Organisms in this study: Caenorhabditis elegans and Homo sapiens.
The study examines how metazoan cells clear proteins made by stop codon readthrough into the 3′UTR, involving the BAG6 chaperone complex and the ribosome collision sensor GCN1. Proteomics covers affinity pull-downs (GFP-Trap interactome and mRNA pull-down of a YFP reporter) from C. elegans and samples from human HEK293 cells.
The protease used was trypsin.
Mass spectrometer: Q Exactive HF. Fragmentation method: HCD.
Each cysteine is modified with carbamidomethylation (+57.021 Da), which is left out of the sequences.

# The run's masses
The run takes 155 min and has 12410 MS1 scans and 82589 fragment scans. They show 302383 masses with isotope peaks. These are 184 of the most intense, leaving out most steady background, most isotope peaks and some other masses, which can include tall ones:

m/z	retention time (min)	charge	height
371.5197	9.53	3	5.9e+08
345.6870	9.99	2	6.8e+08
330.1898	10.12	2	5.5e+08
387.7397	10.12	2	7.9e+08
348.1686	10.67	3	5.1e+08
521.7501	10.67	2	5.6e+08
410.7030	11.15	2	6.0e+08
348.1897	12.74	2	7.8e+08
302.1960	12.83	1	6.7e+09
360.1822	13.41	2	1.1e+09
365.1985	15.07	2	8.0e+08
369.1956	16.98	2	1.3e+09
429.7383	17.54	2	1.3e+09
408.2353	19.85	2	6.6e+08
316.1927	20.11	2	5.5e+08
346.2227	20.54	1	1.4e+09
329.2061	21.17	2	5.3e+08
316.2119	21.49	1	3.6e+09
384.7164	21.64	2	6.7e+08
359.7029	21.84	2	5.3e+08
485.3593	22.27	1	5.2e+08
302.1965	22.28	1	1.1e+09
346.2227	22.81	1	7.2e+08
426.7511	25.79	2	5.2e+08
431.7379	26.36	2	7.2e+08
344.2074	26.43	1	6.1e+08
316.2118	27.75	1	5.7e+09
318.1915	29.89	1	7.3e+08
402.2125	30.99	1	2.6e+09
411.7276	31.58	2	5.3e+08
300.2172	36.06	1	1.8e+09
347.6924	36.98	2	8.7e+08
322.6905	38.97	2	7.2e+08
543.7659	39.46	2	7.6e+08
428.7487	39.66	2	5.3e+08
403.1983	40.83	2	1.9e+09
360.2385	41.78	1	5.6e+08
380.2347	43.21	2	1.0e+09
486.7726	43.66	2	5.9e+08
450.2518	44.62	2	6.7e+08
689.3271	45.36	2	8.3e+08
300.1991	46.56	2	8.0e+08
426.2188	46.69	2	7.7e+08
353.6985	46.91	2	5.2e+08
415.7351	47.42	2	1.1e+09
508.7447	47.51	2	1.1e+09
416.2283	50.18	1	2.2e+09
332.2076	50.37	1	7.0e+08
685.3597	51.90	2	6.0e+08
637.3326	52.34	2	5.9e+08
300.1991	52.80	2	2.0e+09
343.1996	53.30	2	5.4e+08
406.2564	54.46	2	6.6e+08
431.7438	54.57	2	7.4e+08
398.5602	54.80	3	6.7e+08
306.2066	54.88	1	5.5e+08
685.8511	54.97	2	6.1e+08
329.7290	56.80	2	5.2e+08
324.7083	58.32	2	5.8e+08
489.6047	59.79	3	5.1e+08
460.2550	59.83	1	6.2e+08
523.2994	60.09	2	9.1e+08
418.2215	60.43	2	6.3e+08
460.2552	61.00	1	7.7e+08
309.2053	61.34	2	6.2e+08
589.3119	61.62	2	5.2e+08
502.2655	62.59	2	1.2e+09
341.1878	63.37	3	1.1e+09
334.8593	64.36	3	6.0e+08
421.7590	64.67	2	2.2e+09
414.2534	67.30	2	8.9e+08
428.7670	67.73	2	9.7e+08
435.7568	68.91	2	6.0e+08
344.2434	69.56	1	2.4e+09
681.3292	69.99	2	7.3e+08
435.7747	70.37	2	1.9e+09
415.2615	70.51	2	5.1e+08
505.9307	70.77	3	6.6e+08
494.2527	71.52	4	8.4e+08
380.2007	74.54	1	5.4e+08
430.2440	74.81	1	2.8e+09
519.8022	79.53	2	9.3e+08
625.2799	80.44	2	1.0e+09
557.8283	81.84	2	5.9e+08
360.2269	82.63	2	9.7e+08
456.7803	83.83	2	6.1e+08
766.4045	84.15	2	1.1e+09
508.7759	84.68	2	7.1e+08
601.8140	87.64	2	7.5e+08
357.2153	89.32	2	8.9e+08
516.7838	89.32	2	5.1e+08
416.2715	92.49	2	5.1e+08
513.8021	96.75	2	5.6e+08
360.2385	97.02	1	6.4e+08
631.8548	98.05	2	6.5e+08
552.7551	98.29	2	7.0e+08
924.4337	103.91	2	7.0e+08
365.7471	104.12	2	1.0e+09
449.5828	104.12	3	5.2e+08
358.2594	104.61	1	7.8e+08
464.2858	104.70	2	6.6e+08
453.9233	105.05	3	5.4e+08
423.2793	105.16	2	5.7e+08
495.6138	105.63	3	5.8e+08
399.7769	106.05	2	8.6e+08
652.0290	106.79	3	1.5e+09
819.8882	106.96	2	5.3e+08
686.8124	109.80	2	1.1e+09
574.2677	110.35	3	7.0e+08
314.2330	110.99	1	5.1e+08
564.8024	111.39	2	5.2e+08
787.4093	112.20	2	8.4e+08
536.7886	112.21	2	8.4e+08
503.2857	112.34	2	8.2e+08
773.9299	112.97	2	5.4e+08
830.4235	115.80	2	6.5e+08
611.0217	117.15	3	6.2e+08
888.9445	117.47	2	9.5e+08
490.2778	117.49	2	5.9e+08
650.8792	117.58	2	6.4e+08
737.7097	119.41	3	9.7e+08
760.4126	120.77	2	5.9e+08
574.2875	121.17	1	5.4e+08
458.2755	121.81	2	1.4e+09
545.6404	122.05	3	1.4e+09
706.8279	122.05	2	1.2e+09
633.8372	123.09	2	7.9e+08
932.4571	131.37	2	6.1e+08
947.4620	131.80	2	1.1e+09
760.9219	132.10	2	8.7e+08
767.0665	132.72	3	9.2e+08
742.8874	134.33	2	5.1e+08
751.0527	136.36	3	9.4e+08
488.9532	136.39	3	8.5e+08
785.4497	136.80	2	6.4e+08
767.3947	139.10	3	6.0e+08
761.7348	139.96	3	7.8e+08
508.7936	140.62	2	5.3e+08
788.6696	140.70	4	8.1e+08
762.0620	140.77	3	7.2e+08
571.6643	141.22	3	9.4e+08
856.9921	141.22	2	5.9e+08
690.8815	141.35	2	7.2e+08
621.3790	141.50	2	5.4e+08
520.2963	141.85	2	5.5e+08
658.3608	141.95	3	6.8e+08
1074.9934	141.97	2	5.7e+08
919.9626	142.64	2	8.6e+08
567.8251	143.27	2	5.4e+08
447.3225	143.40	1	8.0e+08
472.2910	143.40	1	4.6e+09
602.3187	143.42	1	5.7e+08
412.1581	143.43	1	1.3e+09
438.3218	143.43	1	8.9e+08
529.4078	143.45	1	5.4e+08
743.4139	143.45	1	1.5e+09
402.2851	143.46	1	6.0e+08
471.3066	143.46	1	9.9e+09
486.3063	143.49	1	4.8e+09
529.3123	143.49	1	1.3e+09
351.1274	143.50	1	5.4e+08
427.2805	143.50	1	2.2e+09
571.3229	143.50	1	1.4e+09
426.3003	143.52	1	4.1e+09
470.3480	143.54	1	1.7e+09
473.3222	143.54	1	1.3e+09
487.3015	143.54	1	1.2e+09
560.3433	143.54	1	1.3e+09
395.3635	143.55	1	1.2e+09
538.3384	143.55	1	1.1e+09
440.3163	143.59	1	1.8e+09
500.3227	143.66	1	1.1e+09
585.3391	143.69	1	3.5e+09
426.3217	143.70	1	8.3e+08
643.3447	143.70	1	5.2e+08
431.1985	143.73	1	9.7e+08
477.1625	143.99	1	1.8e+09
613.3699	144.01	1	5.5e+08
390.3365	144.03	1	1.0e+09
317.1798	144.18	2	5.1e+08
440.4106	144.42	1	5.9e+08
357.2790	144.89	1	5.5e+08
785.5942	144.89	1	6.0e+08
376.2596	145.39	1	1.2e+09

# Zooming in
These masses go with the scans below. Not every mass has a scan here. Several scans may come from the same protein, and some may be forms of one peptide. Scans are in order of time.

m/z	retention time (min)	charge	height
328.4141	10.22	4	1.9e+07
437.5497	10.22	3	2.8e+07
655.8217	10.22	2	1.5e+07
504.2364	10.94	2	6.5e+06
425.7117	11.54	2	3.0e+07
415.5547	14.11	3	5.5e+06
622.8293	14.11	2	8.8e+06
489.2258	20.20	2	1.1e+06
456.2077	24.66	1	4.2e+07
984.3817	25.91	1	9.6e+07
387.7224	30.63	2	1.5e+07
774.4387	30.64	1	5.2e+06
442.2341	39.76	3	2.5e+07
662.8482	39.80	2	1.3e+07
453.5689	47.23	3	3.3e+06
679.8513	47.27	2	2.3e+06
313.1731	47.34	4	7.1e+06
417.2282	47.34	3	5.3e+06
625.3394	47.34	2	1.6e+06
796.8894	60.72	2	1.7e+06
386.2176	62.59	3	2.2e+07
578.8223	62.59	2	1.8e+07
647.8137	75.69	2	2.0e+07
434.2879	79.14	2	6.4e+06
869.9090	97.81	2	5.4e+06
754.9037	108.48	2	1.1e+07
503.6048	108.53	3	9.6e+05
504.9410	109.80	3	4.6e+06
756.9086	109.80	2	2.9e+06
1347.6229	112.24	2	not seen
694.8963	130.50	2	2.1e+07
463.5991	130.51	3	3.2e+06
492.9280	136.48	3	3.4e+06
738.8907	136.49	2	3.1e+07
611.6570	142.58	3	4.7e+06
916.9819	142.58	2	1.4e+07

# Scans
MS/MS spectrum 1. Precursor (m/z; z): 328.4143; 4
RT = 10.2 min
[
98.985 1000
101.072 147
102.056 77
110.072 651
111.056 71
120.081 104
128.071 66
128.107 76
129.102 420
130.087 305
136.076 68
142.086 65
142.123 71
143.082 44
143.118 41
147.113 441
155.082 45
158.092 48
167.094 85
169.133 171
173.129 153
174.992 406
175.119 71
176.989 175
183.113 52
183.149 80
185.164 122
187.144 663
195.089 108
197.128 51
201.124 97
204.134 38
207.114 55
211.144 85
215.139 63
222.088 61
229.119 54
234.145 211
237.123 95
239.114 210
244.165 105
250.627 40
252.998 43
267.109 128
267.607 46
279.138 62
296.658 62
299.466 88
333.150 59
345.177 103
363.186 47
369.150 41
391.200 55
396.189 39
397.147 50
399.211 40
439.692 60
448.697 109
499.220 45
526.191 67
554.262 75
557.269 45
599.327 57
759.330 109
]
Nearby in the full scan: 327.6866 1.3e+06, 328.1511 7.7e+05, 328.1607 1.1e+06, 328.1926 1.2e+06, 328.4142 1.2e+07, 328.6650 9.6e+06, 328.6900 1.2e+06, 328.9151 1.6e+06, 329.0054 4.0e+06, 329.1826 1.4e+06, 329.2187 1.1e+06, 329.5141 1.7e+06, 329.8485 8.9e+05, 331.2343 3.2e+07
Peptide matches:
1. TIVTHSDGHESK (high, 99%)
From: Arrestin C-terminal-like domain-containing protein (arrd-25, Q17624)
Fragment assignments: 147.113 -> y1; 234.145 -> y2; 363.186 -> y3; 250.627 -> y4++; 557.269 -> y5; 279.138 -> y5++; 759.330 -> y7; 448.697 -> y8++; 299.466 -> y8+++; 499.220 -> y9++; 333.150 -> y9+++; 215.139 -> b2; 129.102 -> y1-H2O; 130.087 -> y1-NH3; 345.177 -> y3-H2O; 439.692 -> y8-H2O++; 197.128 -> b2-H2O; 187.144 -> a2; 397.147 -> internal-HSDG; 102.056 -> imm E; 110.072 -> imm H

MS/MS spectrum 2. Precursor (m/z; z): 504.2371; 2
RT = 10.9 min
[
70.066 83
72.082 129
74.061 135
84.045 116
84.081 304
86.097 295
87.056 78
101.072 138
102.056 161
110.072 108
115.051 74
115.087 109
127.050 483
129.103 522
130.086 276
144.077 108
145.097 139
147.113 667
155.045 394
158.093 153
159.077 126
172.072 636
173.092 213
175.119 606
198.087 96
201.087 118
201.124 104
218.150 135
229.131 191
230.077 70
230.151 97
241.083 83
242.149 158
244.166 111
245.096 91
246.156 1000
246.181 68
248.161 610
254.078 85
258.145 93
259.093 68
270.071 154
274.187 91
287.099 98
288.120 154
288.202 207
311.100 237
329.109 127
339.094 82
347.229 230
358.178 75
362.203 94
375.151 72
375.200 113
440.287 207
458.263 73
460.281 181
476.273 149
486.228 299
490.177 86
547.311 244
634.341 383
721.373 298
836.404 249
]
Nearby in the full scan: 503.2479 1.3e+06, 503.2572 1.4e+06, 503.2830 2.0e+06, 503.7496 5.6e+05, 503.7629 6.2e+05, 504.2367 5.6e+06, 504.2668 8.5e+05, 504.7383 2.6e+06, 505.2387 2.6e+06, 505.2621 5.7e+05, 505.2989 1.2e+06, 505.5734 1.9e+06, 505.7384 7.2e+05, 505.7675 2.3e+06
Peptide matches:
1. GNDSSAEVTK (high, 99%)
From: Translocation protein SEC62 (sec-62, Q18093)
Fragment assignments: 147.113 -> y1; 248.161 -> y2; 347.229 -> y3; 476.273 -> y4; 547.311 -> y5; 634.341 -> y6; 721.373 -> y7; 836.404 -> y8; 172.072 -> b2; 287.099 -> b3; 129.103 -> y1-H2O; 130.086 -> y1-NH3; 230.151 -> y2-H2O; 458.263 -> y4-H2O; 155.045 -> b2-NH3; 270.071 -> b3-NH3; 144.077 -> a2; 288.120 -> internal-SAE; 375.151 -> internal-SSAE; 72.082 -> imm V; 74.061 -> imm T; 84.045 -> imm E-H2O; 84.081 -> imm K-NH3; 87.056 -> imm N; 102.056 -> imm E

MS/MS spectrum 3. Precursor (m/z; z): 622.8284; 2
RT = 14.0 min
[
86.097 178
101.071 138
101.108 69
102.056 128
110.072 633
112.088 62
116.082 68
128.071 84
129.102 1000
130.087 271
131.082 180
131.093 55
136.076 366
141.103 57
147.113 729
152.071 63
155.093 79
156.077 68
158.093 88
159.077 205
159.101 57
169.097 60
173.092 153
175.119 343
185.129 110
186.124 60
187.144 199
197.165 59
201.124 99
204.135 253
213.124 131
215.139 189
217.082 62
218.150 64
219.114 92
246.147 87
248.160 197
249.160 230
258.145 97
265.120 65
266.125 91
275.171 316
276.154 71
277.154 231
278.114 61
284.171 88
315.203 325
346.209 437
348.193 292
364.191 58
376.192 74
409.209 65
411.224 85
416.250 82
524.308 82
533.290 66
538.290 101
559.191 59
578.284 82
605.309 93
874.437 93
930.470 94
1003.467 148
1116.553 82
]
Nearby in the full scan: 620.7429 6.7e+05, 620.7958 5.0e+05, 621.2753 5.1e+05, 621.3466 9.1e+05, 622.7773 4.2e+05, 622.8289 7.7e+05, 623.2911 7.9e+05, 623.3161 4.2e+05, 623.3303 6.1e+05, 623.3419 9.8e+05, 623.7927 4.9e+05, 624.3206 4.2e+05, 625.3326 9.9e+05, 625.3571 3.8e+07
Peptide matches:
1. KLESNQETPAK (high, 99%)
From: Arrestin C-terminal-like domain-containing protein (arrd-25, Q17624)
Fragment assignments: 147.113 -> y1; 218.150 -> y2; 315.203 -> y3; 416.250 -> y4; 874.437 -> y8; 1003.467 -> y9; 1116.553 -> y10; 129.102 -> y1-H2O; 130.087 -> y1-NH3; 201.124 -> y2-NH3; 101.108 -> a1; 86.097 -> imm L/I; 101.071 -> imm Q; 102.056 -> imm E

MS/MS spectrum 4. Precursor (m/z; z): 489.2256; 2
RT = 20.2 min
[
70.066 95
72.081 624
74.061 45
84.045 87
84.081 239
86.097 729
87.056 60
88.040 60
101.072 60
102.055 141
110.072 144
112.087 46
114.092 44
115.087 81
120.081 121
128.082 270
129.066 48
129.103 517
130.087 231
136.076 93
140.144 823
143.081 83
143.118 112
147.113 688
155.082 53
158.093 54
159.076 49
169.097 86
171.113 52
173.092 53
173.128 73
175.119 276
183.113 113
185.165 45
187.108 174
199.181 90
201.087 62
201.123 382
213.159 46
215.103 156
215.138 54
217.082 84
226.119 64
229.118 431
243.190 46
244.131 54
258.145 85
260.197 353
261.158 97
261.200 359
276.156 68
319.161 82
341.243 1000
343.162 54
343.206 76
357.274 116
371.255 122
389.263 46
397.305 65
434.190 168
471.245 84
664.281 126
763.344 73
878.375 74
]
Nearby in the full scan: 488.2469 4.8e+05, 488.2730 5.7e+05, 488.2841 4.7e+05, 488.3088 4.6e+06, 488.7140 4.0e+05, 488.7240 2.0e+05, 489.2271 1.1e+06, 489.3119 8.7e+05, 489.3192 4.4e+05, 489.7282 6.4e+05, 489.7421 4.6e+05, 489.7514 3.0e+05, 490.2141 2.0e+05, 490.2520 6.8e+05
Peptide matches:
1. VDVTEN(+0.98)GDK (high, 99%)
From: COP9 signalosome complex subunit 3 (csn-3, Q9N425)
Fragment assignments: 147.113 -> y1; 319.161 -> y3; 434.190 -> y4; 664.281 -> y6; 763.344 -> y7; 878.375 -> y8; 215.103 -> b2; 129.103 -> y1-H2O; 130.087 -> y1-NH3; 244.131 -> y2-H2O; 187.108 -> a2; 72.081 -> imm V; 74.061 -> imm T; 84.045 -> imm E-H2O; 84.081 -> imm K-NH3; 88.040 -> imm D; 102.055 -> imm E

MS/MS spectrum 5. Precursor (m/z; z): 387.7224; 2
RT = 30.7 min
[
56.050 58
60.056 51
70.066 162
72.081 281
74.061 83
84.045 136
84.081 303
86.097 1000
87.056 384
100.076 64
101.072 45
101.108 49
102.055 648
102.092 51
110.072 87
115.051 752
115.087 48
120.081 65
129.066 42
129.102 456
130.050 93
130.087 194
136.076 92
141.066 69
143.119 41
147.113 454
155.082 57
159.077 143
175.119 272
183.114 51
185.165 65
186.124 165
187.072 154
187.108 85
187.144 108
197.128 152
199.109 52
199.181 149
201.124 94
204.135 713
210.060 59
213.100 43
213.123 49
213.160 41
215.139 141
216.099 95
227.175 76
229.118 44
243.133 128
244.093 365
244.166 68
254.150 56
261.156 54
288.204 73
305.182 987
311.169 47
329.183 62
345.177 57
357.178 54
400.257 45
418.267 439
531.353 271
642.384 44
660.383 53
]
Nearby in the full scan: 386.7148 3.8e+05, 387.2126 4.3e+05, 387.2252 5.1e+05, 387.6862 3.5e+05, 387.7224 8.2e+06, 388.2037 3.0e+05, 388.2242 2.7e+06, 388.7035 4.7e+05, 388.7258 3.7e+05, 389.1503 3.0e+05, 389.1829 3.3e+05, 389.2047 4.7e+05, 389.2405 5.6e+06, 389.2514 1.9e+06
Peptide matches:
1. GGELITGK (fairly high, 95%)
From: Arrestin C-terminal-like domain-containing protein (arrd-25, Q17624)
Fragment assignments: 147.113 -> y1; 204.135 -> y2; 305.182 -> y3; 418.267 -> y4; 531.353 -> y5; 115.051 -> b2; 244.093 -> b3; 357.178 -> b4; 129.102 -> y1-H2O; 130.087 -> y1-NH3; 186.124 -> y2-H2O; 187.108 -> y2-NH3; 400.257 -> y4-H2O; 201.124 -> y4-NH3++; 642.384 -> y6-H2O; 87.056 -> a2; 216.099 -> a3; 329.183 -> a4; 141.066 -> internal-TG-H2O; 159.077 -> internal-TG; 187.072 -> internal-GE; 187.144 -> internal-IT-CO; 197.128 -> internal-IT-H2O; 199.181 -> internal-LI-CO; 215.139 -> internal-IT; 227.175 -> internal-LI; 243.133 -> internal-EL; 74.061 -> imm T; 84.045 -> imm E-H2O; 84.081 -> imm K-NH3; 86.097 -> imm L/I; 101.108 -> imm K; 102.055 -> imm E

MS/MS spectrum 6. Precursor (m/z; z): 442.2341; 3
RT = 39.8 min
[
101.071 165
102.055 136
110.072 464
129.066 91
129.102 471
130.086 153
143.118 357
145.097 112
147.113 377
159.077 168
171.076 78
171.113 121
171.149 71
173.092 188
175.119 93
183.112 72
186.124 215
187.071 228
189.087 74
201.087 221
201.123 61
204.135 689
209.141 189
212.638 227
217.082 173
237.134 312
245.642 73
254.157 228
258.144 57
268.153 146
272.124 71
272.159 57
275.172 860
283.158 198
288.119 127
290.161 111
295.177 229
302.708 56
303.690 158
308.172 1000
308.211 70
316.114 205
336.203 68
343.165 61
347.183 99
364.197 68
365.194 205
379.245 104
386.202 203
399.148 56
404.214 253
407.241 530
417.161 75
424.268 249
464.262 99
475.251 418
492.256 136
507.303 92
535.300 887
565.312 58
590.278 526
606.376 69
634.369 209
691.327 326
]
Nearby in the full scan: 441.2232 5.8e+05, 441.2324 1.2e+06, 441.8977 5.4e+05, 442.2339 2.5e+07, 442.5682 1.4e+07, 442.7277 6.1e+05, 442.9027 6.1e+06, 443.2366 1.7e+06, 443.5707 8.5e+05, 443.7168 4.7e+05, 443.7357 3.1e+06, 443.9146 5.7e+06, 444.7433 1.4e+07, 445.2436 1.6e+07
Peptide matches:
1. AVHVQVTDAEAGK (high, 99%)
From: Electron transfer flavoprotein subunit beta (etfb-1, Q9TXI4)
Fragment assignments: 147.113 -> y1; 204.135 -> y2; 275.172 -> y3; 404.214 -> y4; 475.251 -> y5; 590.278 -> y6; 691.327 -> y7; 171.113 -> b2; 308.172 -> b3; 407.241 -> b4; 535.300 -> b5; 268.153 -> b5++; 634.369 -> b6; 129.102 -> y1-H2O; 130.086 -> y1-NH3; 186.124 -> y2-H2O; 258.144 -> y3-NH3; 386.202 -> y4-H2O; 290.161 -> b3-H2O; 143.118 -> a2; 379.245 -> a4; 507.303 -> a5; 606.376 -> a6; 129.066 -> internal-AG; 159.077 -> internal-DA-CO; 173.092 -> internal-AE-CO; 183.112 -> internal-VT-H2O; 187.071 -> internal-DA; 189.087 -> internal-TD-CO; 201.087 -> internal-AE; 201.123 -> internal-VT; 209.141 -> internal-VH-CO; 217.082 -> internal-TD; 237.134 -> internal-VH; 272.124 -> internal-AEA; 288.119 -> internal-TDA; 316.114 -> internal-DAE; 336.203 -> internal-VHV; 365.194 -> internal-HVQ; 417.161 -> internal-TDAE; 464.262 -> internal-VHVQ; 101.071 -> imm Q; 102.055 -> imm E; 110.072 -> imm H

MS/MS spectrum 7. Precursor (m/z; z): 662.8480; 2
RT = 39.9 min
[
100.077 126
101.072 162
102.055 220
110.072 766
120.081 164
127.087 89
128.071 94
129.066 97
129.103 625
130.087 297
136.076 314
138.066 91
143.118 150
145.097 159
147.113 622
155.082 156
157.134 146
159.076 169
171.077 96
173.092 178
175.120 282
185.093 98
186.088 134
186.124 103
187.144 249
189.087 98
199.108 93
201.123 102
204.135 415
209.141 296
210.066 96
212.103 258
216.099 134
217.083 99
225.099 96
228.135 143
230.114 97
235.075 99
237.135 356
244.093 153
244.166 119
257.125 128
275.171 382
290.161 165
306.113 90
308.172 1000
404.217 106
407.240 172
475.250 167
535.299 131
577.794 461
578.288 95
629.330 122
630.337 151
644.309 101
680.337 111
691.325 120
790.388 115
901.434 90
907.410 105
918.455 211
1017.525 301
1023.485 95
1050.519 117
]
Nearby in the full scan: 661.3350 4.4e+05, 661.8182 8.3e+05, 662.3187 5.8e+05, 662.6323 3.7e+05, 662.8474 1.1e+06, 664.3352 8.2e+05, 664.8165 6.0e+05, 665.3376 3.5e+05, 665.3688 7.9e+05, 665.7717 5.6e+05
The same neutral mass as scan 6, at another charge and at about the same time. The peaks in common include that scan's b4, b5, y1, y2, y3, y4, y5 and y7.
Peptide matches:
1. AVHVQVTDAEAGK (high, 99%)
From: Electron transfer flavoprotein subunit beta (etfb-1, Q9TXI4)
Fragment assignments: 147.113 -> y1; 204.135 -> y2; 275.171 -> y3; 404.217 -> y4; 475.250 -> y5; 691.325 -> y7; 790.388 -> y8; 918.455 -> y9; 1017.525 -> y10; 577.794 -> y11++; 308.172 -> b3; 407.240 -> b4; 535.299 -> b5; 1050.519 -> b10; 129.103 -> y1-H2O; 130.087 -> y1-NH3; 186.124 -> y2-H2O; 901.434 -> y9-NH3; 290.161 -> b3-H2O; 143.118 -> a2; 129.066 -> internal-AG; 189.087 -> internal-TD-CO; 201.123 -> internal-VT; 209.141 -> internal-VH-CO; 217.083 -> internal-TD; 228.135 -> internal-VQ; 237.135 -> internal-VH; 101.072 -> imm Q; 102.055 -> imm E; 110.072 -> imm H

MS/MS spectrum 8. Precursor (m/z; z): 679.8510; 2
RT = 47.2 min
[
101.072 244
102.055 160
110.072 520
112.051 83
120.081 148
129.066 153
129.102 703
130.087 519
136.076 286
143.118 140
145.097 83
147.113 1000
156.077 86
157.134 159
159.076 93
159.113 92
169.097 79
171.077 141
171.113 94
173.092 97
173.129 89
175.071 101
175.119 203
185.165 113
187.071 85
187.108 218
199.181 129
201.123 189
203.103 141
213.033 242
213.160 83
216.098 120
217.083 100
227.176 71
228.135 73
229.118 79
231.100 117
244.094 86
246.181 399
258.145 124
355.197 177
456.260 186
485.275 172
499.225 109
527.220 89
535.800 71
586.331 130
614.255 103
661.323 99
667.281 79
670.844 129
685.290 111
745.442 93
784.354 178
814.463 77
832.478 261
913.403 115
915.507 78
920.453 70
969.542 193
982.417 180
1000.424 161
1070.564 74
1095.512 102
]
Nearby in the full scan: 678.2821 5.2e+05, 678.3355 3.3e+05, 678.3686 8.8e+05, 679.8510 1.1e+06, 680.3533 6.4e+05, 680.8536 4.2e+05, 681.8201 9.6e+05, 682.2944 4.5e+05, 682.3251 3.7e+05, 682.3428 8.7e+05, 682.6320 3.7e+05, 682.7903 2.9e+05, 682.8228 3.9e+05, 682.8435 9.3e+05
Peptide matches:
1. SSNTHSAVESLVK (high, 99%)
From: COP9 signalosome complex subunit 3 (csn-3, Q9N425)
Fragment assignments: 147.113 -> y1; 246.181 -> y2; 745.442 -> y7; 832.478 -> y8; 969.542 -> y9; 485.275 -> y9++; 535.800 -> y10++; 175.071 -> b2; 527.220 -> b5; 614.255 -> b6; 685.290 -> b7; 784.354 -> b8; 913.403 -> b9; 1000.424 -> b10; 129.102 -> y1-H2O; 130.087 -> y1-NH3; 814.463 -> y8-H2O; 667.281 -> b7-H2O; 982.417 -> b10-H2O; 1095.512 -> b11-H2O; 499.225 -> a5; 670.844 -> p-H2O++; 143.118 -> internal-AV-CO; 159.076 -> internal-SA; 171.113 -> internal-AV; 173.129 -> internal-SL-CO; 185.165 -> internal-LV-CO; 201.123 -> internal-SL; 213.160 -> internal-LV; 216.098 -> internal-NT; 217.083 -> internal-ES; 229.118 -> internal-VE; 258.145 -> internal-SAV; 102.055 -> imm E; 110.072 -> imm H

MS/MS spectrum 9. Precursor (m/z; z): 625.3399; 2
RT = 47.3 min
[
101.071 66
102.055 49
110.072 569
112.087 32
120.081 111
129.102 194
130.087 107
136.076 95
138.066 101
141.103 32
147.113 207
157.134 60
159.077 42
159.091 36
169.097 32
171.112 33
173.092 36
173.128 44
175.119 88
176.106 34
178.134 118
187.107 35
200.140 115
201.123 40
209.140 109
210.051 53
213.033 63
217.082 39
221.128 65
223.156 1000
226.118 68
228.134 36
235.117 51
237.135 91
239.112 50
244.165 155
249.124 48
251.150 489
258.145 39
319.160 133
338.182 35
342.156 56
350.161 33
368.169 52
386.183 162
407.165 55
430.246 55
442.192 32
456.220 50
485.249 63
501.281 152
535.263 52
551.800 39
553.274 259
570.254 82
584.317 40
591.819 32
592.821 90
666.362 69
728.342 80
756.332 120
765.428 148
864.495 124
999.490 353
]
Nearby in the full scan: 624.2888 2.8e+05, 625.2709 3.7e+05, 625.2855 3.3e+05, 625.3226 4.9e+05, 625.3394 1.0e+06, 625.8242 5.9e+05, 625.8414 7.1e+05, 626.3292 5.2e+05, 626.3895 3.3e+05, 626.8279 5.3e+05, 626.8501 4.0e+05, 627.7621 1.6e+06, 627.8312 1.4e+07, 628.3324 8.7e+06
Peptide matches:
1. FTHVVLPHGDK (high, 99%)
From: Protein YIPF (CELE_W02D9.2, C6KRN3)
Fragment assignments: 147.113 -> y1; 319.160 -> y3; 456.220 -> y4; 553.274 -> y5; 666.362 -> y6; 765.428 -> y7; 864.495 -> y8; 501.281 -> y9++; 551.800 -> y10++; 249.124 -> b2; 386.183 -> b3; 485.249 -> b4; 584.317 -> b5; 129.102 -> y1-H2O; 130.087 -> y1-NH3; 535.263 -> y5-H2O; 368.169 -> b3-H2O; 221.128 -> a2; 338.182 -> internal-THV; 407.165 -> internal-PHGD; 110.072 -> imm H; 120.081 -> imm F

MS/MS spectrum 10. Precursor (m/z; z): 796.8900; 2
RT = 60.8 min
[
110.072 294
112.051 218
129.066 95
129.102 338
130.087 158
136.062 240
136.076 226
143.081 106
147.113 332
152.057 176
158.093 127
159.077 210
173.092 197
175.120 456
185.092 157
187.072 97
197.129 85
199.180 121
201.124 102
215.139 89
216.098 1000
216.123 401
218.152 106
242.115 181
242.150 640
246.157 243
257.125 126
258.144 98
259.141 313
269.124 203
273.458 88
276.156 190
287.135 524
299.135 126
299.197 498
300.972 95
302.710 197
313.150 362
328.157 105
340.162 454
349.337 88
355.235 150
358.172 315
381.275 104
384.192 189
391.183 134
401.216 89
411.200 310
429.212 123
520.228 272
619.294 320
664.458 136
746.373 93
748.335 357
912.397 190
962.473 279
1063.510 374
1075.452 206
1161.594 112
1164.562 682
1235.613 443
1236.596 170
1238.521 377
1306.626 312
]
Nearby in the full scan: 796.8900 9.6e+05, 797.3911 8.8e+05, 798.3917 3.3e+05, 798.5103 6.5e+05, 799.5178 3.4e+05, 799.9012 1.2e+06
Peptide matches:
1. TGGAAATTTIEVEDEK (high, 99%)
From: DZF domain-containing protein (zfr-1, E9RKC7)
Fragment assignments: 147.113 -> y1; 276.156 -> y2; 391.183 -> y3; 520.228 -> y4; 619.294 -> y5; 748.335 -> y6; 962.473 -> y8; 1063.510 -> y9; 1164.562 -> y10; 1235.613 -> y11; 1306.626 -> y12; 159.077 -> b2; 216.098 -> b3; 287.135 -> b4; 358.172 -> b5; 429.212 -> b6; 129.102 -> y1-H2O; 130.087 -> y1-NH3; 258.144 -> y2-H2O; 269.124 -> b4-H2O; 340.162 -> b5-H2O; 411.200 -> b6-H2O; 259.141 -> a4; 401.216 -> a6; 129.066 -> internal-GA; 143.081 -> internal-AA; 173.092 -> internal-AT; 197.129 -> internal-TI-H2O; 215.139 -> internal-TI; 257.125 -> internal-GGAA

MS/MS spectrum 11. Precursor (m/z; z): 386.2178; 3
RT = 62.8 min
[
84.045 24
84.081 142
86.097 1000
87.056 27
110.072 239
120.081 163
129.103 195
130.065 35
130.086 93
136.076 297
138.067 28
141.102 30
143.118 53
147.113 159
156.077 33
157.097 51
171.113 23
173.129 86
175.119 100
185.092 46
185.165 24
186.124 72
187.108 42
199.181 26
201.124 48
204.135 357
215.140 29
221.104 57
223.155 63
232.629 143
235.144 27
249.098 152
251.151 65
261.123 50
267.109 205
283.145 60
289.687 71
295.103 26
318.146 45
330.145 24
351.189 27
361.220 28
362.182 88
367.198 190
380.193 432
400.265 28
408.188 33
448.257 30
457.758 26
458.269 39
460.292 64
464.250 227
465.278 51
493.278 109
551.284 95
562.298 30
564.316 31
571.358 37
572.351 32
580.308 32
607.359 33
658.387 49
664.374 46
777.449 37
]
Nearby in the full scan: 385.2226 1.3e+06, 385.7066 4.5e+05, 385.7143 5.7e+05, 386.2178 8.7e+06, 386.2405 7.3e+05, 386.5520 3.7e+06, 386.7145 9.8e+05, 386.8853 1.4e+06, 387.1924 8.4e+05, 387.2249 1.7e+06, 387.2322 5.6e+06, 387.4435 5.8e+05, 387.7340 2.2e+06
Peptide matches:
1. IEHILSPYGK (high, 99%)
From: Arrestin C-terminal-like domain-containing protein (arrd-25, Q17624)
Fragment assignments: 147.113 -> y1; 204.135 -> y2; 367.198 -> y3; 464.250 -> y4; 232.629 -> y4++; 551.284 -> y5; 777.449 -> y7; 457.758 -> y8++; 380.193 -> b3; 493.278 -> b4; 129.103 -> y1-H2O; 130.086 -> y1-NH3; 186.124 -> y2-H2O; 187.108 -> y2-NH3; 362.182 -> b3-H2O; 215.140 -> a2; 157.097 -> internal-SP-CO; 173.129 -> internal-LS-CO; 185.092 -> internal-SP; 201.124 -> internal-LS; 223.155 -> internal-HI-CO; 249.098 -> internal-EH-H2O; 251.151 -> internal-HI; 261.123 -> internal-PY; 267.109 -> internal-EH; 318.146 -> internal-PYG; 84.045 -> imm E-H2O; 84.081 -> imm K-NH3; 86.097 -> imm L/I; 110.072 -> imm H; 136.076 -> imm Y

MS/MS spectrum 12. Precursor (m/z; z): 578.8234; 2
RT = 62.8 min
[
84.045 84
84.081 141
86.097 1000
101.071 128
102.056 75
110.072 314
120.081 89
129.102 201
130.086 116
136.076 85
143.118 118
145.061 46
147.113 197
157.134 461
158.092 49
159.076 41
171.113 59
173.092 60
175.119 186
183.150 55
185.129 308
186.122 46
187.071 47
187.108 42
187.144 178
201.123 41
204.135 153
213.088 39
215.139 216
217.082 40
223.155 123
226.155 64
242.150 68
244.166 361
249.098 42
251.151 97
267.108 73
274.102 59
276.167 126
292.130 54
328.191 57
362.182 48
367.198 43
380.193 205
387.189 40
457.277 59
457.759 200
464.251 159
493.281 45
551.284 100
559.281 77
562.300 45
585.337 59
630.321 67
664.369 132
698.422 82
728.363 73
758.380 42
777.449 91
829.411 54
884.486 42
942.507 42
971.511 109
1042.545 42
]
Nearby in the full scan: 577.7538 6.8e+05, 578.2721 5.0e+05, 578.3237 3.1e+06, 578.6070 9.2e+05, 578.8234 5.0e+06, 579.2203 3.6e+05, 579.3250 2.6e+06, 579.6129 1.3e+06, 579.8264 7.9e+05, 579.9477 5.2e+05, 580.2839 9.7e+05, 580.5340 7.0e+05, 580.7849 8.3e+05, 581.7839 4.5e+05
Same neutral mass as scan 11, in a different charge state and at about the same time. Recurring here: that scan's b4, y1, y2, y3, y4, y5, y7 and y8++.
Peptide matches:
1. IEHILSPYGK (high, 99%)
From: Arrestin C-terminal-like domain-containing protein (arrd-25, Q17624)
Fragment assignments: 147.113 -> y1; 204.135 -> y2; 367.198 -> y3; 464.251 -> y4; 551.284 -> y5; 664.369 -> y6; 777.449 -> y7; 457.759 -> y8++; 380.193 -> b3; 493.281 -> b4; 129.102 -> y1-H2O; 130.086 -> y1-NH3; 186.122 -> y2-H2O; 187.108 -> y2-NH3; 362.182 -> b3-H2O; 215.139 -> a2; 201.123 -> internal-LS; 223.155 -> internal-HI-CO; 249.098 -> internal-EH-H2O; 251.151 -> internal-HI; 267.108 -> internal-EH; 84.045 -> imm E-H2O; 84.081 -> imm K-NH3; 86.097 -> imm L/I; 102.056 -> imm E; 110.072 -> imm H; 136.076 -> imm Y

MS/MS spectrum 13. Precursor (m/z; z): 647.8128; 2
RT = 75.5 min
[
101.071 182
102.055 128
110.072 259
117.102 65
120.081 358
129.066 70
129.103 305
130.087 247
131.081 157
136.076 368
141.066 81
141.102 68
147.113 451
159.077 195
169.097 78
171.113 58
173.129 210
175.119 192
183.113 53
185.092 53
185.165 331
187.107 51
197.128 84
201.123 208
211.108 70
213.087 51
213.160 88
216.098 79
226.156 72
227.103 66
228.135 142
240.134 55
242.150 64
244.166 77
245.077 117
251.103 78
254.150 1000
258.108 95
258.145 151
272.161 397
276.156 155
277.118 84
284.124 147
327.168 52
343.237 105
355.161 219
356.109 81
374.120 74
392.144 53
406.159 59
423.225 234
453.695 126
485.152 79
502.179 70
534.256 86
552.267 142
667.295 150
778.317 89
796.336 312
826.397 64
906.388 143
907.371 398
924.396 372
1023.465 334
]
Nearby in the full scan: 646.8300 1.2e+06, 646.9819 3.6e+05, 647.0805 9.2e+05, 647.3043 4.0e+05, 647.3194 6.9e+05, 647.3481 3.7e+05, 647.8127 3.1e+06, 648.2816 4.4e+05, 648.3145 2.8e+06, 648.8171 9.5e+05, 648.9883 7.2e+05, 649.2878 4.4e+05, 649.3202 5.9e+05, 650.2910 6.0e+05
Peptide matches:
1. ASLVQEDEFEK (high, 99%)
From: Arrestin C-terminal-like domain-containing protein (arrd-25, Q17624)
Fragment assignments: 147.113 -> y1; 276.156 -> y2; 423.225 -> y3; 552.267 -> y4; 667.295 -> y5; 796.336 -> y6; 924.396 -> y7; 1023.465 -> y8; 159.077 -> b2; 272.161 -> b3; 129.103 -> y1-H2O; 130.087 -> y1-NH3; 258.145 -> y2-H2O; 534.256 -> y4-H2O; 906.388 -> y7-H2O; 907.371 -> y7-NH3; 453.695 -> y7-H2O++; 141.066 -> b2-H2O; 254.150 -> b3-H2O; 131.081 -> a2; 244.166 -> a3; 173.129 -> internal-SL-CO; 183.113 -> internal-SL-H2O; 185.165 -> internal-LV-CO; 201.123 -> internal-SL; 213.160 -> internal-LV; 228.135 -> internal-VQ; 245.077 -> internal-ED; 258.108 -> internal-QE; 277.118 -> internal-EF; 356.109 -> internal-EDE-H2O; 374.120 -> internal-EDE; 392.144 -> internal-DEF; 406.159 -> internal-EFE; 502.179 -> internal-QEDE; 101.071 -> imm Q; 102.055 -> imm E; 120.081 -> imm F

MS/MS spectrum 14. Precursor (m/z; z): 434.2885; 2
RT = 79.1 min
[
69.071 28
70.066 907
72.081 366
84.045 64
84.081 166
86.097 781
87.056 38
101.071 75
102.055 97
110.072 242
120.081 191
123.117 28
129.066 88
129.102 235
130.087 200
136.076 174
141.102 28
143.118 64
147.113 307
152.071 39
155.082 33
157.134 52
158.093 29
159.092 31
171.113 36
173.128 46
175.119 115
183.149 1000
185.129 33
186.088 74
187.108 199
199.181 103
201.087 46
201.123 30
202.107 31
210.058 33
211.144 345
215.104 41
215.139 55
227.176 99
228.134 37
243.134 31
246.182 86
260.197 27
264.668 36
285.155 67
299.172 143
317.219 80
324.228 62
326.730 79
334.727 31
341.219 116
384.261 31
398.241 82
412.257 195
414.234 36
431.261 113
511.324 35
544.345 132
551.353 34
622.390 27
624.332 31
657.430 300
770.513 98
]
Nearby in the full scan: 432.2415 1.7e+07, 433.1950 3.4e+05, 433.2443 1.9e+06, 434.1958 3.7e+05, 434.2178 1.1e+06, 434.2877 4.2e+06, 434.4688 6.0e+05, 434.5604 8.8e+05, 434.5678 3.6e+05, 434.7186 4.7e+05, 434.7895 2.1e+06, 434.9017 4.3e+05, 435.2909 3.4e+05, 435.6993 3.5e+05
Peptide matches:
1. PIIINAVK (high, 99%)
From: Arrestin C-terminal-like domain-containing protein (arrd-25, Q17624)
Fragment assignments: 147.113 -> y1; 246.182 -> y2; 317.219 -> y3; 431.261 -> y4; 544.345 -> y5; 657.430 -> y6; 770.513 -> y7; 211.144 -> b2; 324.228 -> b3; 551.353 -> b5; 622.390 -> b6; 129.102 -> y1-H2O; 130.087 -> y1-NH3; 414.234 -> y4-NH3; 183.149 -> a2; 143.118 -> internal-AV-CO; 158.093 -> internal-NA-CO; 171.113 -> internal-AV; 186.088 -> internal-NA; 199.181 -> internal-II-CO; 227.176 -> internal-II; 228.134 -> internal-IN; 285.155 -> internal-NAV; 299.172 -> internal-INA; 341.219 -> internal-IIN; 398.241 -> internal-INAV; 412.257 -> internal-IINA; 70.066 -> imm P; 72.081 -> imm V; 84.081 -> imm K-NH3; 86.097 -> imm L/I; 87.056 -> imm N

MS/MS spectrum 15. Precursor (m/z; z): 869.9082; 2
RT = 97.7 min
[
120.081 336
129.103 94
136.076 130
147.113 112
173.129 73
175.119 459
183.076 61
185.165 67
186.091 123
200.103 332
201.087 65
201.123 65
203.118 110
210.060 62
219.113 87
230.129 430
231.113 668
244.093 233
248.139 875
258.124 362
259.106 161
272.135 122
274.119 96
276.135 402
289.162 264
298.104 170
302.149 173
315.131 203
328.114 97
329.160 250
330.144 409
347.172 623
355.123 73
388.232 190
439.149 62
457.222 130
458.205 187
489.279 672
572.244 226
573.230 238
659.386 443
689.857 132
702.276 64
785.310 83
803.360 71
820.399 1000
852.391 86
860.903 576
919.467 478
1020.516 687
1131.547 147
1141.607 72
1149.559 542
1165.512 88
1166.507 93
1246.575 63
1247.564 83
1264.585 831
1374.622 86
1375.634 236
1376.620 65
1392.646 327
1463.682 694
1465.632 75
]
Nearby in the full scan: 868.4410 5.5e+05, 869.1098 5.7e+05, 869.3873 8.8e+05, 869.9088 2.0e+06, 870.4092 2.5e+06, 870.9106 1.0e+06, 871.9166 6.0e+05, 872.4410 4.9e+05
Peptide matches: unassigned

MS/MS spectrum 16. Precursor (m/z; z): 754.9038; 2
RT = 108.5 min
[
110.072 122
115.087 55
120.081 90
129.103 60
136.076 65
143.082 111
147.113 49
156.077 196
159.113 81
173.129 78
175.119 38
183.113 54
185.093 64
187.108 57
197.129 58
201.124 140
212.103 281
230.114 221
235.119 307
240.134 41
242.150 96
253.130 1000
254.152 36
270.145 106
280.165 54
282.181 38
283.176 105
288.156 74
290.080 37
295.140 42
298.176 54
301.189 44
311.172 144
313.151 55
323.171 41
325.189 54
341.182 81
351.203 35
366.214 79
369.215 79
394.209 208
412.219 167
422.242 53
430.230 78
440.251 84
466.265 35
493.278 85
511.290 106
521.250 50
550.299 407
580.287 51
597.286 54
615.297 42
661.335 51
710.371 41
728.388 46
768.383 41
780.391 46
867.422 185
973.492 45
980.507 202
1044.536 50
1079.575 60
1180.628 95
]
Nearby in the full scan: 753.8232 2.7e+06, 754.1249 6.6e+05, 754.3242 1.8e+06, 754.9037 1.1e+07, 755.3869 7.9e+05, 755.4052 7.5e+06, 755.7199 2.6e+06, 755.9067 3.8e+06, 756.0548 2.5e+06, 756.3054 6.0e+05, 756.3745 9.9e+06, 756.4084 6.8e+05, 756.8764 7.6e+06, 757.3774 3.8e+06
Peptide matches:
1. AASVTVISTEPSLPH (high, 99%)
From: Arrestin C-terminal-like domain-containing protein (arrd-25, Q17624)
Fragment assignments: 156.077 -> y1; 253.130 -> y2; 366.214 -> y3; 550.299 -> y5; 780.391 -> y7; 867.422 -> y8; 980.507 -> y9; 1079.575 -> y10; 1180.628 -> y11; 143.082 -> b2; 230.114 -> b3; 430.230 -> b5; 235.119 -> y2-H2O; 661.335 -> y6-H2O; 212.103 -> b3-H2O; 311.172 -> b4-H2O; 412.219 -> b5-H2O; 511.290 -> b6-H2O; 115.087 -> a2; 159.113 -> internal-SV-CO; 173.129 -> internal-VT-CO; 183.113 -> internal-VT-H2O; 185.093 -> internal-PS; 187.108 -> internal-SV; 201.124 -> internal-VT; 270.145 -> internal-SVT-H2O; 280.165 -> internal-PSL-H2O; 288.156 -> internal-SVT; 298.176 -> internal-PSL; 110.072 -> imm H

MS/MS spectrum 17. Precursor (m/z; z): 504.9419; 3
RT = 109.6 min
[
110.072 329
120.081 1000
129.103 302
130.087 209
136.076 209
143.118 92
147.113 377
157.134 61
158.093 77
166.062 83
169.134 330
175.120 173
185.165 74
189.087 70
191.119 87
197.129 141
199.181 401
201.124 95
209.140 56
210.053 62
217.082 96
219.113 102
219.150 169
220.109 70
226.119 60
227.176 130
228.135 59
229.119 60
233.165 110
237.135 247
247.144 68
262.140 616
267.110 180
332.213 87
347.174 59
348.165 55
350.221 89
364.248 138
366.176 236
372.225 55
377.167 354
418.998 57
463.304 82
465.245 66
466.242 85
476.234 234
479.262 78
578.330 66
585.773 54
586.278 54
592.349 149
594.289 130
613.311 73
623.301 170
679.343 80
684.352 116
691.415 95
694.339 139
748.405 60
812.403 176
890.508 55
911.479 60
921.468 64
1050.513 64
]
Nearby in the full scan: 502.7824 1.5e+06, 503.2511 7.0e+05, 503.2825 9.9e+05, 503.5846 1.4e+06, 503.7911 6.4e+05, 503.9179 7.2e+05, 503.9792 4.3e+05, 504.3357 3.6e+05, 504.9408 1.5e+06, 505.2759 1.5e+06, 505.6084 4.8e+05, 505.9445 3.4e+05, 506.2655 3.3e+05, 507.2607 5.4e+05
Peptide matches:
1. LLVHEVQAFVDDK (high, 99%)
From: Translocation protein SEC62 (sec-62, Q18093)
Fragment assignments: 147.113 -> y1; 262.140 -> y2; 377.167 -> y3; 189.087 -> y3++; 476.234 -> y4; 623.301 -> y5; 694.339 -> y6; 921.468 -> y8; 1050.513 -> y9; 594.289 -> y10++; 227.176 -> b2; 463.304 -> b4; 592.349 -> b5; 691.415 -> b6; 890.508 -> b8; 129.103 -> y1-H2O; 130.087 -> y1-NH3; 585.773 -> y10-NH3++; 199.181 -> a2; 191.119 -> internal-AF-CO; 201.124 -> internal-EV-CO; 209.140 -> internal-VH-CO; 219.113 -> internal-AF; 219.150 -> internal-FV-CO; 228.135 -> internal-VQ; 229.119 -> internal-EV; 237.135 -> internal-VH; 247.144 -> internal-FV; 267.110 -> internal-HE; 347.174 -> internal-QAF; 348.165 -> internal-VHE-H2O; 350.221 -> internal-LVH; 366.176 -> internal-VHE; 465.245 -> internal-VHEV; 479.262 -> internal-LVHE; 110.072 -> imm H; 120.081 -> imm F; 586.278 -> y10-NH3++ isotope

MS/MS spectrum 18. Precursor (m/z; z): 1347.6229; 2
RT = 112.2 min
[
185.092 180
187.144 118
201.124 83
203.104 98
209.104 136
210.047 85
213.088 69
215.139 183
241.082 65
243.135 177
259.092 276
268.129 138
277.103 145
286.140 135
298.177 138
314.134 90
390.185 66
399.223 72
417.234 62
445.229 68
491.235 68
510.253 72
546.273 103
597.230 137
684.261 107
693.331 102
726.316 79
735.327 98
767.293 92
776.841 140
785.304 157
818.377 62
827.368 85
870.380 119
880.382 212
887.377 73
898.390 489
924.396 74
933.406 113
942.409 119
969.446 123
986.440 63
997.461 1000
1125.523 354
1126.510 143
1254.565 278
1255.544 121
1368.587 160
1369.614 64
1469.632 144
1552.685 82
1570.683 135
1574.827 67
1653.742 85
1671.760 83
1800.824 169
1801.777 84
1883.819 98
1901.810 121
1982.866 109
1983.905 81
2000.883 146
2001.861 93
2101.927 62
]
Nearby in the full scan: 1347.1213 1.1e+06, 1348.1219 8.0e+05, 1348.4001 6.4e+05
Peptide matches:
1. HADGSESTLVQENTTTETVTTTLEE picked at isotope +1 (high, 99%)
From: Arrestin C-terminal-like domain-containing protein (arrd-25, Q17624)
Fragment assignments: 277.103 -> y2; 390.185 -> y3; 491.235 -> y4; 693.331 -> y6; 209.104 -> b2; 597.230 -> b6; 684.261 -> b7; 785.304 -> b8; 898.390 -> b9; 997.461 -> b10; 1125.523 -> b11; 1254.565 -> b12; 1368.587 -> b13; 1469.632 -> b14; 735.327 -> b14++; 1570.683 -> b15; 1671.760 -> b16; 1800.824 -> b17; 1901.810 -> b18; 2000.883 -> b19; 2101.927 -> b20; 259.092 -> y2-H2O; 767.293 -> b8-H2O; 880.382 -> b9-H2O; 726.316 -> b14-H2O++; 1552.685 -> b15-H2O; 776.841 -> b15-H2O++; 1653.742 -> b16-H2O; 827.368 -> b16-H2O++; 1883.819 -> b18-H2O; 942.409 -> b18-H2O++; 1982.866 -> b19-H2O; 1983.905 -> b19-NH3; 185.092 -> internal-TT-H2O; 187.144 -> internal-TL-CO; 201.124 -> internal-TV; 203.104 -> internal-TT; 215.139 -> internal-TL; 243.135 -> internal-LE; 417.234 -> internal-TTTL; 445.229 -> internal-TTLE

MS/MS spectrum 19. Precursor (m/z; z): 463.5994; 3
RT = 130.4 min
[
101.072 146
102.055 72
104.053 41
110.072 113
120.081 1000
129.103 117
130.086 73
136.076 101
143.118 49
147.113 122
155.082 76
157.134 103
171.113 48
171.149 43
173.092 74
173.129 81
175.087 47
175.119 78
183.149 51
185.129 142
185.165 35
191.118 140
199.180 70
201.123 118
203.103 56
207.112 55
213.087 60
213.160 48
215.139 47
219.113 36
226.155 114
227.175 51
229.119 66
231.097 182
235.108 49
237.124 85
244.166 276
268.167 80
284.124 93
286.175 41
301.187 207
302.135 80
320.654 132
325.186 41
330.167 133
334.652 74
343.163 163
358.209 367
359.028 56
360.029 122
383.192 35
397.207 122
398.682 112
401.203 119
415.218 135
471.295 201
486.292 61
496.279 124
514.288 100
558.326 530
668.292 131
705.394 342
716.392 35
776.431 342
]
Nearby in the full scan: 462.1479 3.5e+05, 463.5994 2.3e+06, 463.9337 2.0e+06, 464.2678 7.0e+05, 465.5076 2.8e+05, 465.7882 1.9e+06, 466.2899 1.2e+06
Peptide matches:
1. LATEVVAFSLGGPK (high, 99%)
From: Electron transfer flavoprotein subunit beta (etfb-1, Q9TXI4)
Fragment assignments: 147.113 -> y1; 244.166 -> y2; 301.187 -> y3; 358.209 -> y4; 471.295 -> y5; 558.326 -> y6; 705.394 -> y7; 776.431 -> y8; 185.129 -> b2; 286.175 -> b3; 415.218 -> b4; 514.288 -> b5; 129.103 -> y1-H2O; 130.086 -> y1-NH3; 226.155 -> y2-H2O; 268.167 -> b3-H2O; 397.207 -> b4-H2O; 496.279 -> b5-H2O; 157.134 -> a2; 486.292 -> a5; 143.118 -> internal-VA-CO; 155.082 -> internal-GP; 171.113 -> internal-VA; 173.092 -> internal-AT; 173.129 -> internal-SL-CO; 191.118 -> internal-AF-CO; 201.123 -> internal-SL; 203.103 -> internal-TE-CO; 207.112 -> internal-FS-CO; 213.087 -> internal-TE-H2O; 219.113 -> internal-AF; 229.119 -> internal-EV; 231.097 -> internal-TE; 235.108 -> internal-FS; 284.124 -> internal-ATE-H2O; 302.135 -> internal-ATE; 325.186 -> internal-LGGP; 330.167 -> internal-TEV; 401.203 -> internal-ATEV; 102.055 -> imm E; 120.081 -> imm F

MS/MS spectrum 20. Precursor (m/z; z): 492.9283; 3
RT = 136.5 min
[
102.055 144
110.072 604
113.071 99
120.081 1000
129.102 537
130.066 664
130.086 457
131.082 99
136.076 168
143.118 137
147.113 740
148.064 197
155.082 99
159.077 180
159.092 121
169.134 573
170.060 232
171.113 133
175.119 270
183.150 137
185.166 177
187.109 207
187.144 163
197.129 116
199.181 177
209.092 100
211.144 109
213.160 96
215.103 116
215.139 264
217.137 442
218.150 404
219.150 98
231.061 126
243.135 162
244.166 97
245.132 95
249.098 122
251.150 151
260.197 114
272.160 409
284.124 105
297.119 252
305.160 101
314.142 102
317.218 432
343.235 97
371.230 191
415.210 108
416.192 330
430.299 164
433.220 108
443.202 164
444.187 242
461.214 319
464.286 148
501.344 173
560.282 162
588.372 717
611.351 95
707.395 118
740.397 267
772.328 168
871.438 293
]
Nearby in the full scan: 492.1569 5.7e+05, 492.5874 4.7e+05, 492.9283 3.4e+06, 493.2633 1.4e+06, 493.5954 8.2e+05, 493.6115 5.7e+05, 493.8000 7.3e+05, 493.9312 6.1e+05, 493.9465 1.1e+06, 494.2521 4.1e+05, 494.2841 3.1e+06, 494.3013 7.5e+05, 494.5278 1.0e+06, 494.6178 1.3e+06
Peptide matches:
1. QAGGFVDDVSALVAK (high, 99%)
From: Electron transfer flavoprotein subunit beta (etfb-1, Q9TXI4)
Fragment assignments: 147.113 -> y1; 218.150 -> y2; 317.218 -> y3; 430.299 -> y4; 501.344 -> y5; 588.372 -> y6; 461.214 -> b5; 560.282 -> b6; 129.102 -> y1-H2O; 130.086 -> y1-NH3; 297.119 -> b4-NH3; 443.202 -> b5-H2O; 444.187 -> b5-NH3; 772.328 -> b8-H2O; 433.220 -> a5; 272.160 -> internal-SAL; 371.230 -> internal-VSAL; 120.081 -> imm F
Probable second peptide in the scan: IMEFFGLK [z=2] - 245.132 -> b2; 260.197 -> y2; 464.286 -> y4; 611.351 -> y5; 740.397 -> y6; 871.438 -> y7

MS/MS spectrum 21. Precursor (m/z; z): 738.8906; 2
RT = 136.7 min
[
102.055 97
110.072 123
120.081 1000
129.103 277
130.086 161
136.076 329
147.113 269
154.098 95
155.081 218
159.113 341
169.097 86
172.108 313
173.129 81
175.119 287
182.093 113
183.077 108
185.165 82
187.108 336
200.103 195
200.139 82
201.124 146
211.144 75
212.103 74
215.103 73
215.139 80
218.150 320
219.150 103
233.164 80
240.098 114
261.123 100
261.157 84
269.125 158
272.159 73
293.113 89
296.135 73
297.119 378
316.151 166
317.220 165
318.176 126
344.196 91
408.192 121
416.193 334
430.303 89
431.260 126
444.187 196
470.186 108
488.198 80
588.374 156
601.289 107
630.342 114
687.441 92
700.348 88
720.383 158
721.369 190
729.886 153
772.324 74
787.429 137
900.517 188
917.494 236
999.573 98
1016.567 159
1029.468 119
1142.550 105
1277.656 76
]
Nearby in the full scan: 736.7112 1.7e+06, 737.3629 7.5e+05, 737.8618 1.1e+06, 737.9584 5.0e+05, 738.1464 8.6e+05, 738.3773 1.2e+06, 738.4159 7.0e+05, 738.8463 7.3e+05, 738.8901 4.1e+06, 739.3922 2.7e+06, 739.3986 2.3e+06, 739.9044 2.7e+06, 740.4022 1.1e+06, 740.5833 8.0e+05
The same neutral mass as scan 20, at another charge and at about the same time. The peaks in common include that scan's y1, y2, y3, y4 and y6.
Peptide matches:
1. QAGGFVDDVSALVAK (high, 99%)
From: Electron transfer flavoprotein subunit beta (etfb-1, Q9TXI4)
Fragment assignments: 147.113 -> y1; 218.150 -> y2; 317.220 -> y3; 430.303 -> y4; 588.374 -> y6; 687.441 -> y7; 917.494 -> y9; 1016.567 -> y10; 200.103 -> b2; 129.103 -> y1-H2O; 130.086 -> y1-NH3; 200.139 -> y2-H2O; 201.124 -> y2-NH3; 630.342 -> y13-H2O++; 182.093 -> b2-H2O; 183.077 -> b2-NH3; 240.098 -> b3-NH3; 296.135 -> b4-H2O; 297.119 -> b4-NH3; 444.187 -> b5-NH3; 772.324 -> b8-H2O; 1029.468 -> b11-H2O; 1142.550 -> b12-H2O; 172.108 -> a2; 729.886 -> p-H2O++; 215.103 -> internal-VD; 272.159 -> internal-SAL; 120.081 -> imm F
Probable second peptide in the scan: SVEYVLDLQLGGGK [z=2] - 187.108 -> b2; 261.157 -> y3; 316.151 -> b3; 318.176 -> y4; 431.260 -> y5; 787.429 -> y8; 900.517 -> y9

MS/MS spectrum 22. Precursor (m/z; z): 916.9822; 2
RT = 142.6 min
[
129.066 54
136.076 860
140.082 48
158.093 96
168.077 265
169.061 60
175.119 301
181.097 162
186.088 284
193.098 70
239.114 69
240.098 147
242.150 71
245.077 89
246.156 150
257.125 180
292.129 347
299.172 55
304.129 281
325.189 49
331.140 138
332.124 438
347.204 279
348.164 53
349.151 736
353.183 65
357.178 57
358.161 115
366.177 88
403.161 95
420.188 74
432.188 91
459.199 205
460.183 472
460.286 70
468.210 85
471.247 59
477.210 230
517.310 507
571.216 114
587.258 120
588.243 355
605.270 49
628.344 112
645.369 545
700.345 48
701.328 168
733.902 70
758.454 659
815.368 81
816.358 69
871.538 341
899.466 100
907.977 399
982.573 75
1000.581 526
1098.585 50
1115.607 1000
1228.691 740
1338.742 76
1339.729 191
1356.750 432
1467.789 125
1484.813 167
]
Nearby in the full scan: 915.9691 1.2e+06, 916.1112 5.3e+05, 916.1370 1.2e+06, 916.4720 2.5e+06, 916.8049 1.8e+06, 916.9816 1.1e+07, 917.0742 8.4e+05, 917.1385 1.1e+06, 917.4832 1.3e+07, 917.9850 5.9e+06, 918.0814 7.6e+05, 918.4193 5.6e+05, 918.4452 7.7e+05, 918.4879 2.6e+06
Peptide matches:
1. QGYQQLDEIIQGLTAR (high, 99%)
From: Lysozyme-like protein 7 (lys-7, O16202)
Fragment assignments: 175.119 -> y1; 246.156 -> y2; 347.204 -> y3; 460.286 -> y4; 517.310 -> y5; 645.369 -> y6; 758.454 -> y7; 871.538 -> y8; 1000.581 -> y9; 1115.607 -> y10; 1228.691 -> y11; 1356.750 -> y12; 1484.813 -> y13; 186.088 -> b2; 349.151 -> b3; 477.210 -> b4; 605.270 -> b5; 628.344 -> y6-NH3; 982.573 -> y9-H2O; 1098.585 -> y10-NH3; 1338.742 -> y12-H2O; 1339.729 -> y12-NH3; 1467.789 -> y13-NH3; 733.902 -> y13-H2O++; 168.077 -> b2-H2O; 169.061 -> b2-NH3; 331.140 -> b3-H2O; 332.124 -> b3-NH3; 459.199 -> b4-H2O; 460.183 -> b4-NH3; 587.258 -> b5-H2O; 588.243 -> b5-NH3; 700.345 -> b6-H2O; 701.328 -> b6-NH3; 815.368 -> b7-H2O; 816.358 -> b7-NH3; 158.093 -> a2; 907.977 -> p-H2O++; 242.150 -> internal-QL; 245.077 -> internal-DE; 257.125 -> internal-QQ; 292.129 -> internal-YQ; 299.172 -> internal-IQG; 357.178 -> internal-QLD; 358.161 -> internal-LDE; 420.188 -> internal-YQQ; 471.247 -> internal-LDEI; 136.076 -> imm Y

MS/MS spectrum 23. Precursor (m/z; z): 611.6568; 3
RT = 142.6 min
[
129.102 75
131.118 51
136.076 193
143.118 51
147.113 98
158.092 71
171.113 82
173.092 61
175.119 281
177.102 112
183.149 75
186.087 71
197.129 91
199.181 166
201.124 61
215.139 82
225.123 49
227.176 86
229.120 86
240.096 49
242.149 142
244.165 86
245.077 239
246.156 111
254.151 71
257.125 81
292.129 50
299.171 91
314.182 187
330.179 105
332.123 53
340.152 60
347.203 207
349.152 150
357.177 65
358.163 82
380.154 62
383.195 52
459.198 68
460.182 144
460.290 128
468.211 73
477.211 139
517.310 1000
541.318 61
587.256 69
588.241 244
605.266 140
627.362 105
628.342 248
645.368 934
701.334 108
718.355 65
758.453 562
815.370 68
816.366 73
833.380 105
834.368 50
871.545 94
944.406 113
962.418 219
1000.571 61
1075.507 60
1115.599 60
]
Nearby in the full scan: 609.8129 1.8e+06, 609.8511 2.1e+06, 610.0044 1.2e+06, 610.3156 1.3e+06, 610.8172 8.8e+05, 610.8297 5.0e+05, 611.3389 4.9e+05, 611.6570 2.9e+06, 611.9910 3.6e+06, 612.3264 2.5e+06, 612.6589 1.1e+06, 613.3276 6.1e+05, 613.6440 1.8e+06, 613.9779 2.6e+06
The same neutral mass as scan 22, in a different charge state and at about the same time. Recurring here: that scan's y3, y4, y5, y6, y7, y8, y9 and y10.
Peptide matches:
1. QGYQQLDEIIQGLTAR (high, 99%)
From: Lysozyme-like protein 7 (lys-7, O16202)
Fragment assignments: 175.119 -> y1; 246.156 -> y2; 347.203 -> y3; 460.290 -> y4; 517.310 -> y5; 645.368 -> y6; 758.453 -> y7; 871.545 -> y8; 1000.571 -> y9; 1115.599 -> y10; 186.087 -> b2; 349.152 -> b3; 477.211 -> b4; 605.266 -> b5; 718.355 -> b6; 833.380 -> b7; 962.418 -> b8; 1075.507 -> b9; 330.179 -> y3-NH3; 627.362 -> y6-H2O; 628.342 -> y6-NH3; 314.182 -> y6-H2O++; 332.123 -> b3-NH3; 459.198 -> b4-H2O; 460.182 -> b4-NH3; 587.256 -> b5-H2O; 588.241 -> b5-NH3; 701.334 -> b6-NH3; 815.370 -> b7-H2O; 944.406 -> b8-H2O; 158.092 -> a2; 143.118 -> internal-GL-CO; 171.113 -> internal-GL; 173.092 -> internal-TA; 197.129 -> internal-LT-H2O; 199.181 -> internal-II-CO; 201.124 -> internal-LD-CO; 215.139 -> internal-LT; 227.176 -> internal-II; 229.120 -> internal-LD; 242.149 -> internal-QL; 245.077 -> internal-DE; 257.125 -> internal-QQ; 292.129 -> internal-YQ; 299.171 -> internal-IQG; 340.152 -> internal-LDE-H2O; 357.177 -> internal-QLD; 358.163 -> internal-LDE; 136.076 -> imm Y

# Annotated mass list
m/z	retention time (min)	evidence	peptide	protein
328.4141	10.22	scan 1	TIVTHSDGHESK	arrd-25
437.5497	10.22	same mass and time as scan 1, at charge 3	TIVTHSDGHESK	arrd-25
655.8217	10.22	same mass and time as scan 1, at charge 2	TIVTHSDGHESK	arrd-25
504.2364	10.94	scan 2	GNDSSAEVTK	sec-62
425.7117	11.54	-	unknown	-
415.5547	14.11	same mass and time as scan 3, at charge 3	KLESNQETPAK	arrd-25
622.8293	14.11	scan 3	KLESNQETPAK	arrd-25
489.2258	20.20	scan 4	VDVTEN(+0.98)GDK	csn-3
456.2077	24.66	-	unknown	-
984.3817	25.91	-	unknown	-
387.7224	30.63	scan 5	GGELITGK	arrd-25
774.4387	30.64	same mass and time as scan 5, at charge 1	GGELITGK	arrd-25
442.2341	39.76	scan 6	AVHVQVTDAEAGK	etfb-1
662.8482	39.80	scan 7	AVHVQVTDAEAGK	etfb-1
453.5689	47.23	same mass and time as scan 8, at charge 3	SSNTHSAVESLVK	csn-3
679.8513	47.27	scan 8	SSNTHSAVESLVK	csn-3
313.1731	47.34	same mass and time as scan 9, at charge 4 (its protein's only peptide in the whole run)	FTHVVLPHGDK	Protein YIPF (C6KRN3) (rests on one peptide)
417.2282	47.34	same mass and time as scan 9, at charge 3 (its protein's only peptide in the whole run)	FTHVVLPHGDK	Protein YIPF (C6KRN3) (rests on one peptide)
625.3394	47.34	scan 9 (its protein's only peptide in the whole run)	FTHVVLPHGDK	Protein YIPF (C6KRN3) (rests on one peptide)
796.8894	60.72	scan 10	TGGAAATTTIEVEDEK	zfr-1
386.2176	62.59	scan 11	IEHILSPYGK	arrd-25
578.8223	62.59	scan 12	IEHILSPYGK	arrd-25
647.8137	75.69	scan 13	ASLVQEDEFEK	arrd-25
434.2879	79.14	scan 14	PIIINAVK	arrd-25
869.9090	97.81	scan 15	unknown	-
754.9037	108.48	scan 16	AASVTVISTEPSLPH	arrd-25
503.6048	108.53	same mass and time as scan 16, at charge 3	AASVTVISTEPSLPH	arrd-25
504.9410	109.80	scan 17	LLVHEVQAFVDDK	sec-62
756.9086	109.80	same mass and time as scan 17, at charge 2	LLVHEVQAFVDDK	sec-62
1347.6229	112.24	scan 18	HADGSESTLVQENTTTETVTTTLEE picked at isotope +1	arrd-25
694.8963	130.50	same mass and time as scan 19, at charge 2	LATEVVAFSLGGPK	etfb-1
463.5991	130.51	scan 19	LATEVVAFSLGGPK	etfb-1
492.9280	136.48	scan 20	QAGGFVDDVSALVAK	etfb-1
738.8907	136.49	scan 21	QAGGFVDDVSALVAK	etfb-1
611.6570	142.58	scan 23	QGYQQLDEIIQGLTAR	lys-7
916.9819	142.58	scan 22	QGYQQLDEIIQGLTAR	lys-7

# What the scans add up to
- Scans 1, 3, 5, 11, 12, 13, 14, 16 and 18: 8 peptides of Arrestin C-terminal-like domain-containing protein (arrd-25, Q17624). These scans cover residues 25-32, 40-47, 127-137, 244-254, 286-295, 390-404, 419-430 and 560-584 of its 584 residues.
- Scans 2 and 17: 2 peptides of Translocation protein SEC62 (sec-62, Q18093). These scans cover residues 107-116 and 162-174 of its 364 residues.
- Scans 4 and 8: 2 peptides of COP9 signalosome complex subunit 3 (csn-3, Q9N425). These scans cover residues 316-324 and 348-360 of its 501 residues.
- Scans 6, 7, 19, 20 and 21: 3 peptides of Electron transfer flavoprotein subunit beta (etfb-1, Q9TXI4). These scans cover residues 54-67, 83-95 and 232-246 of its 255 residues.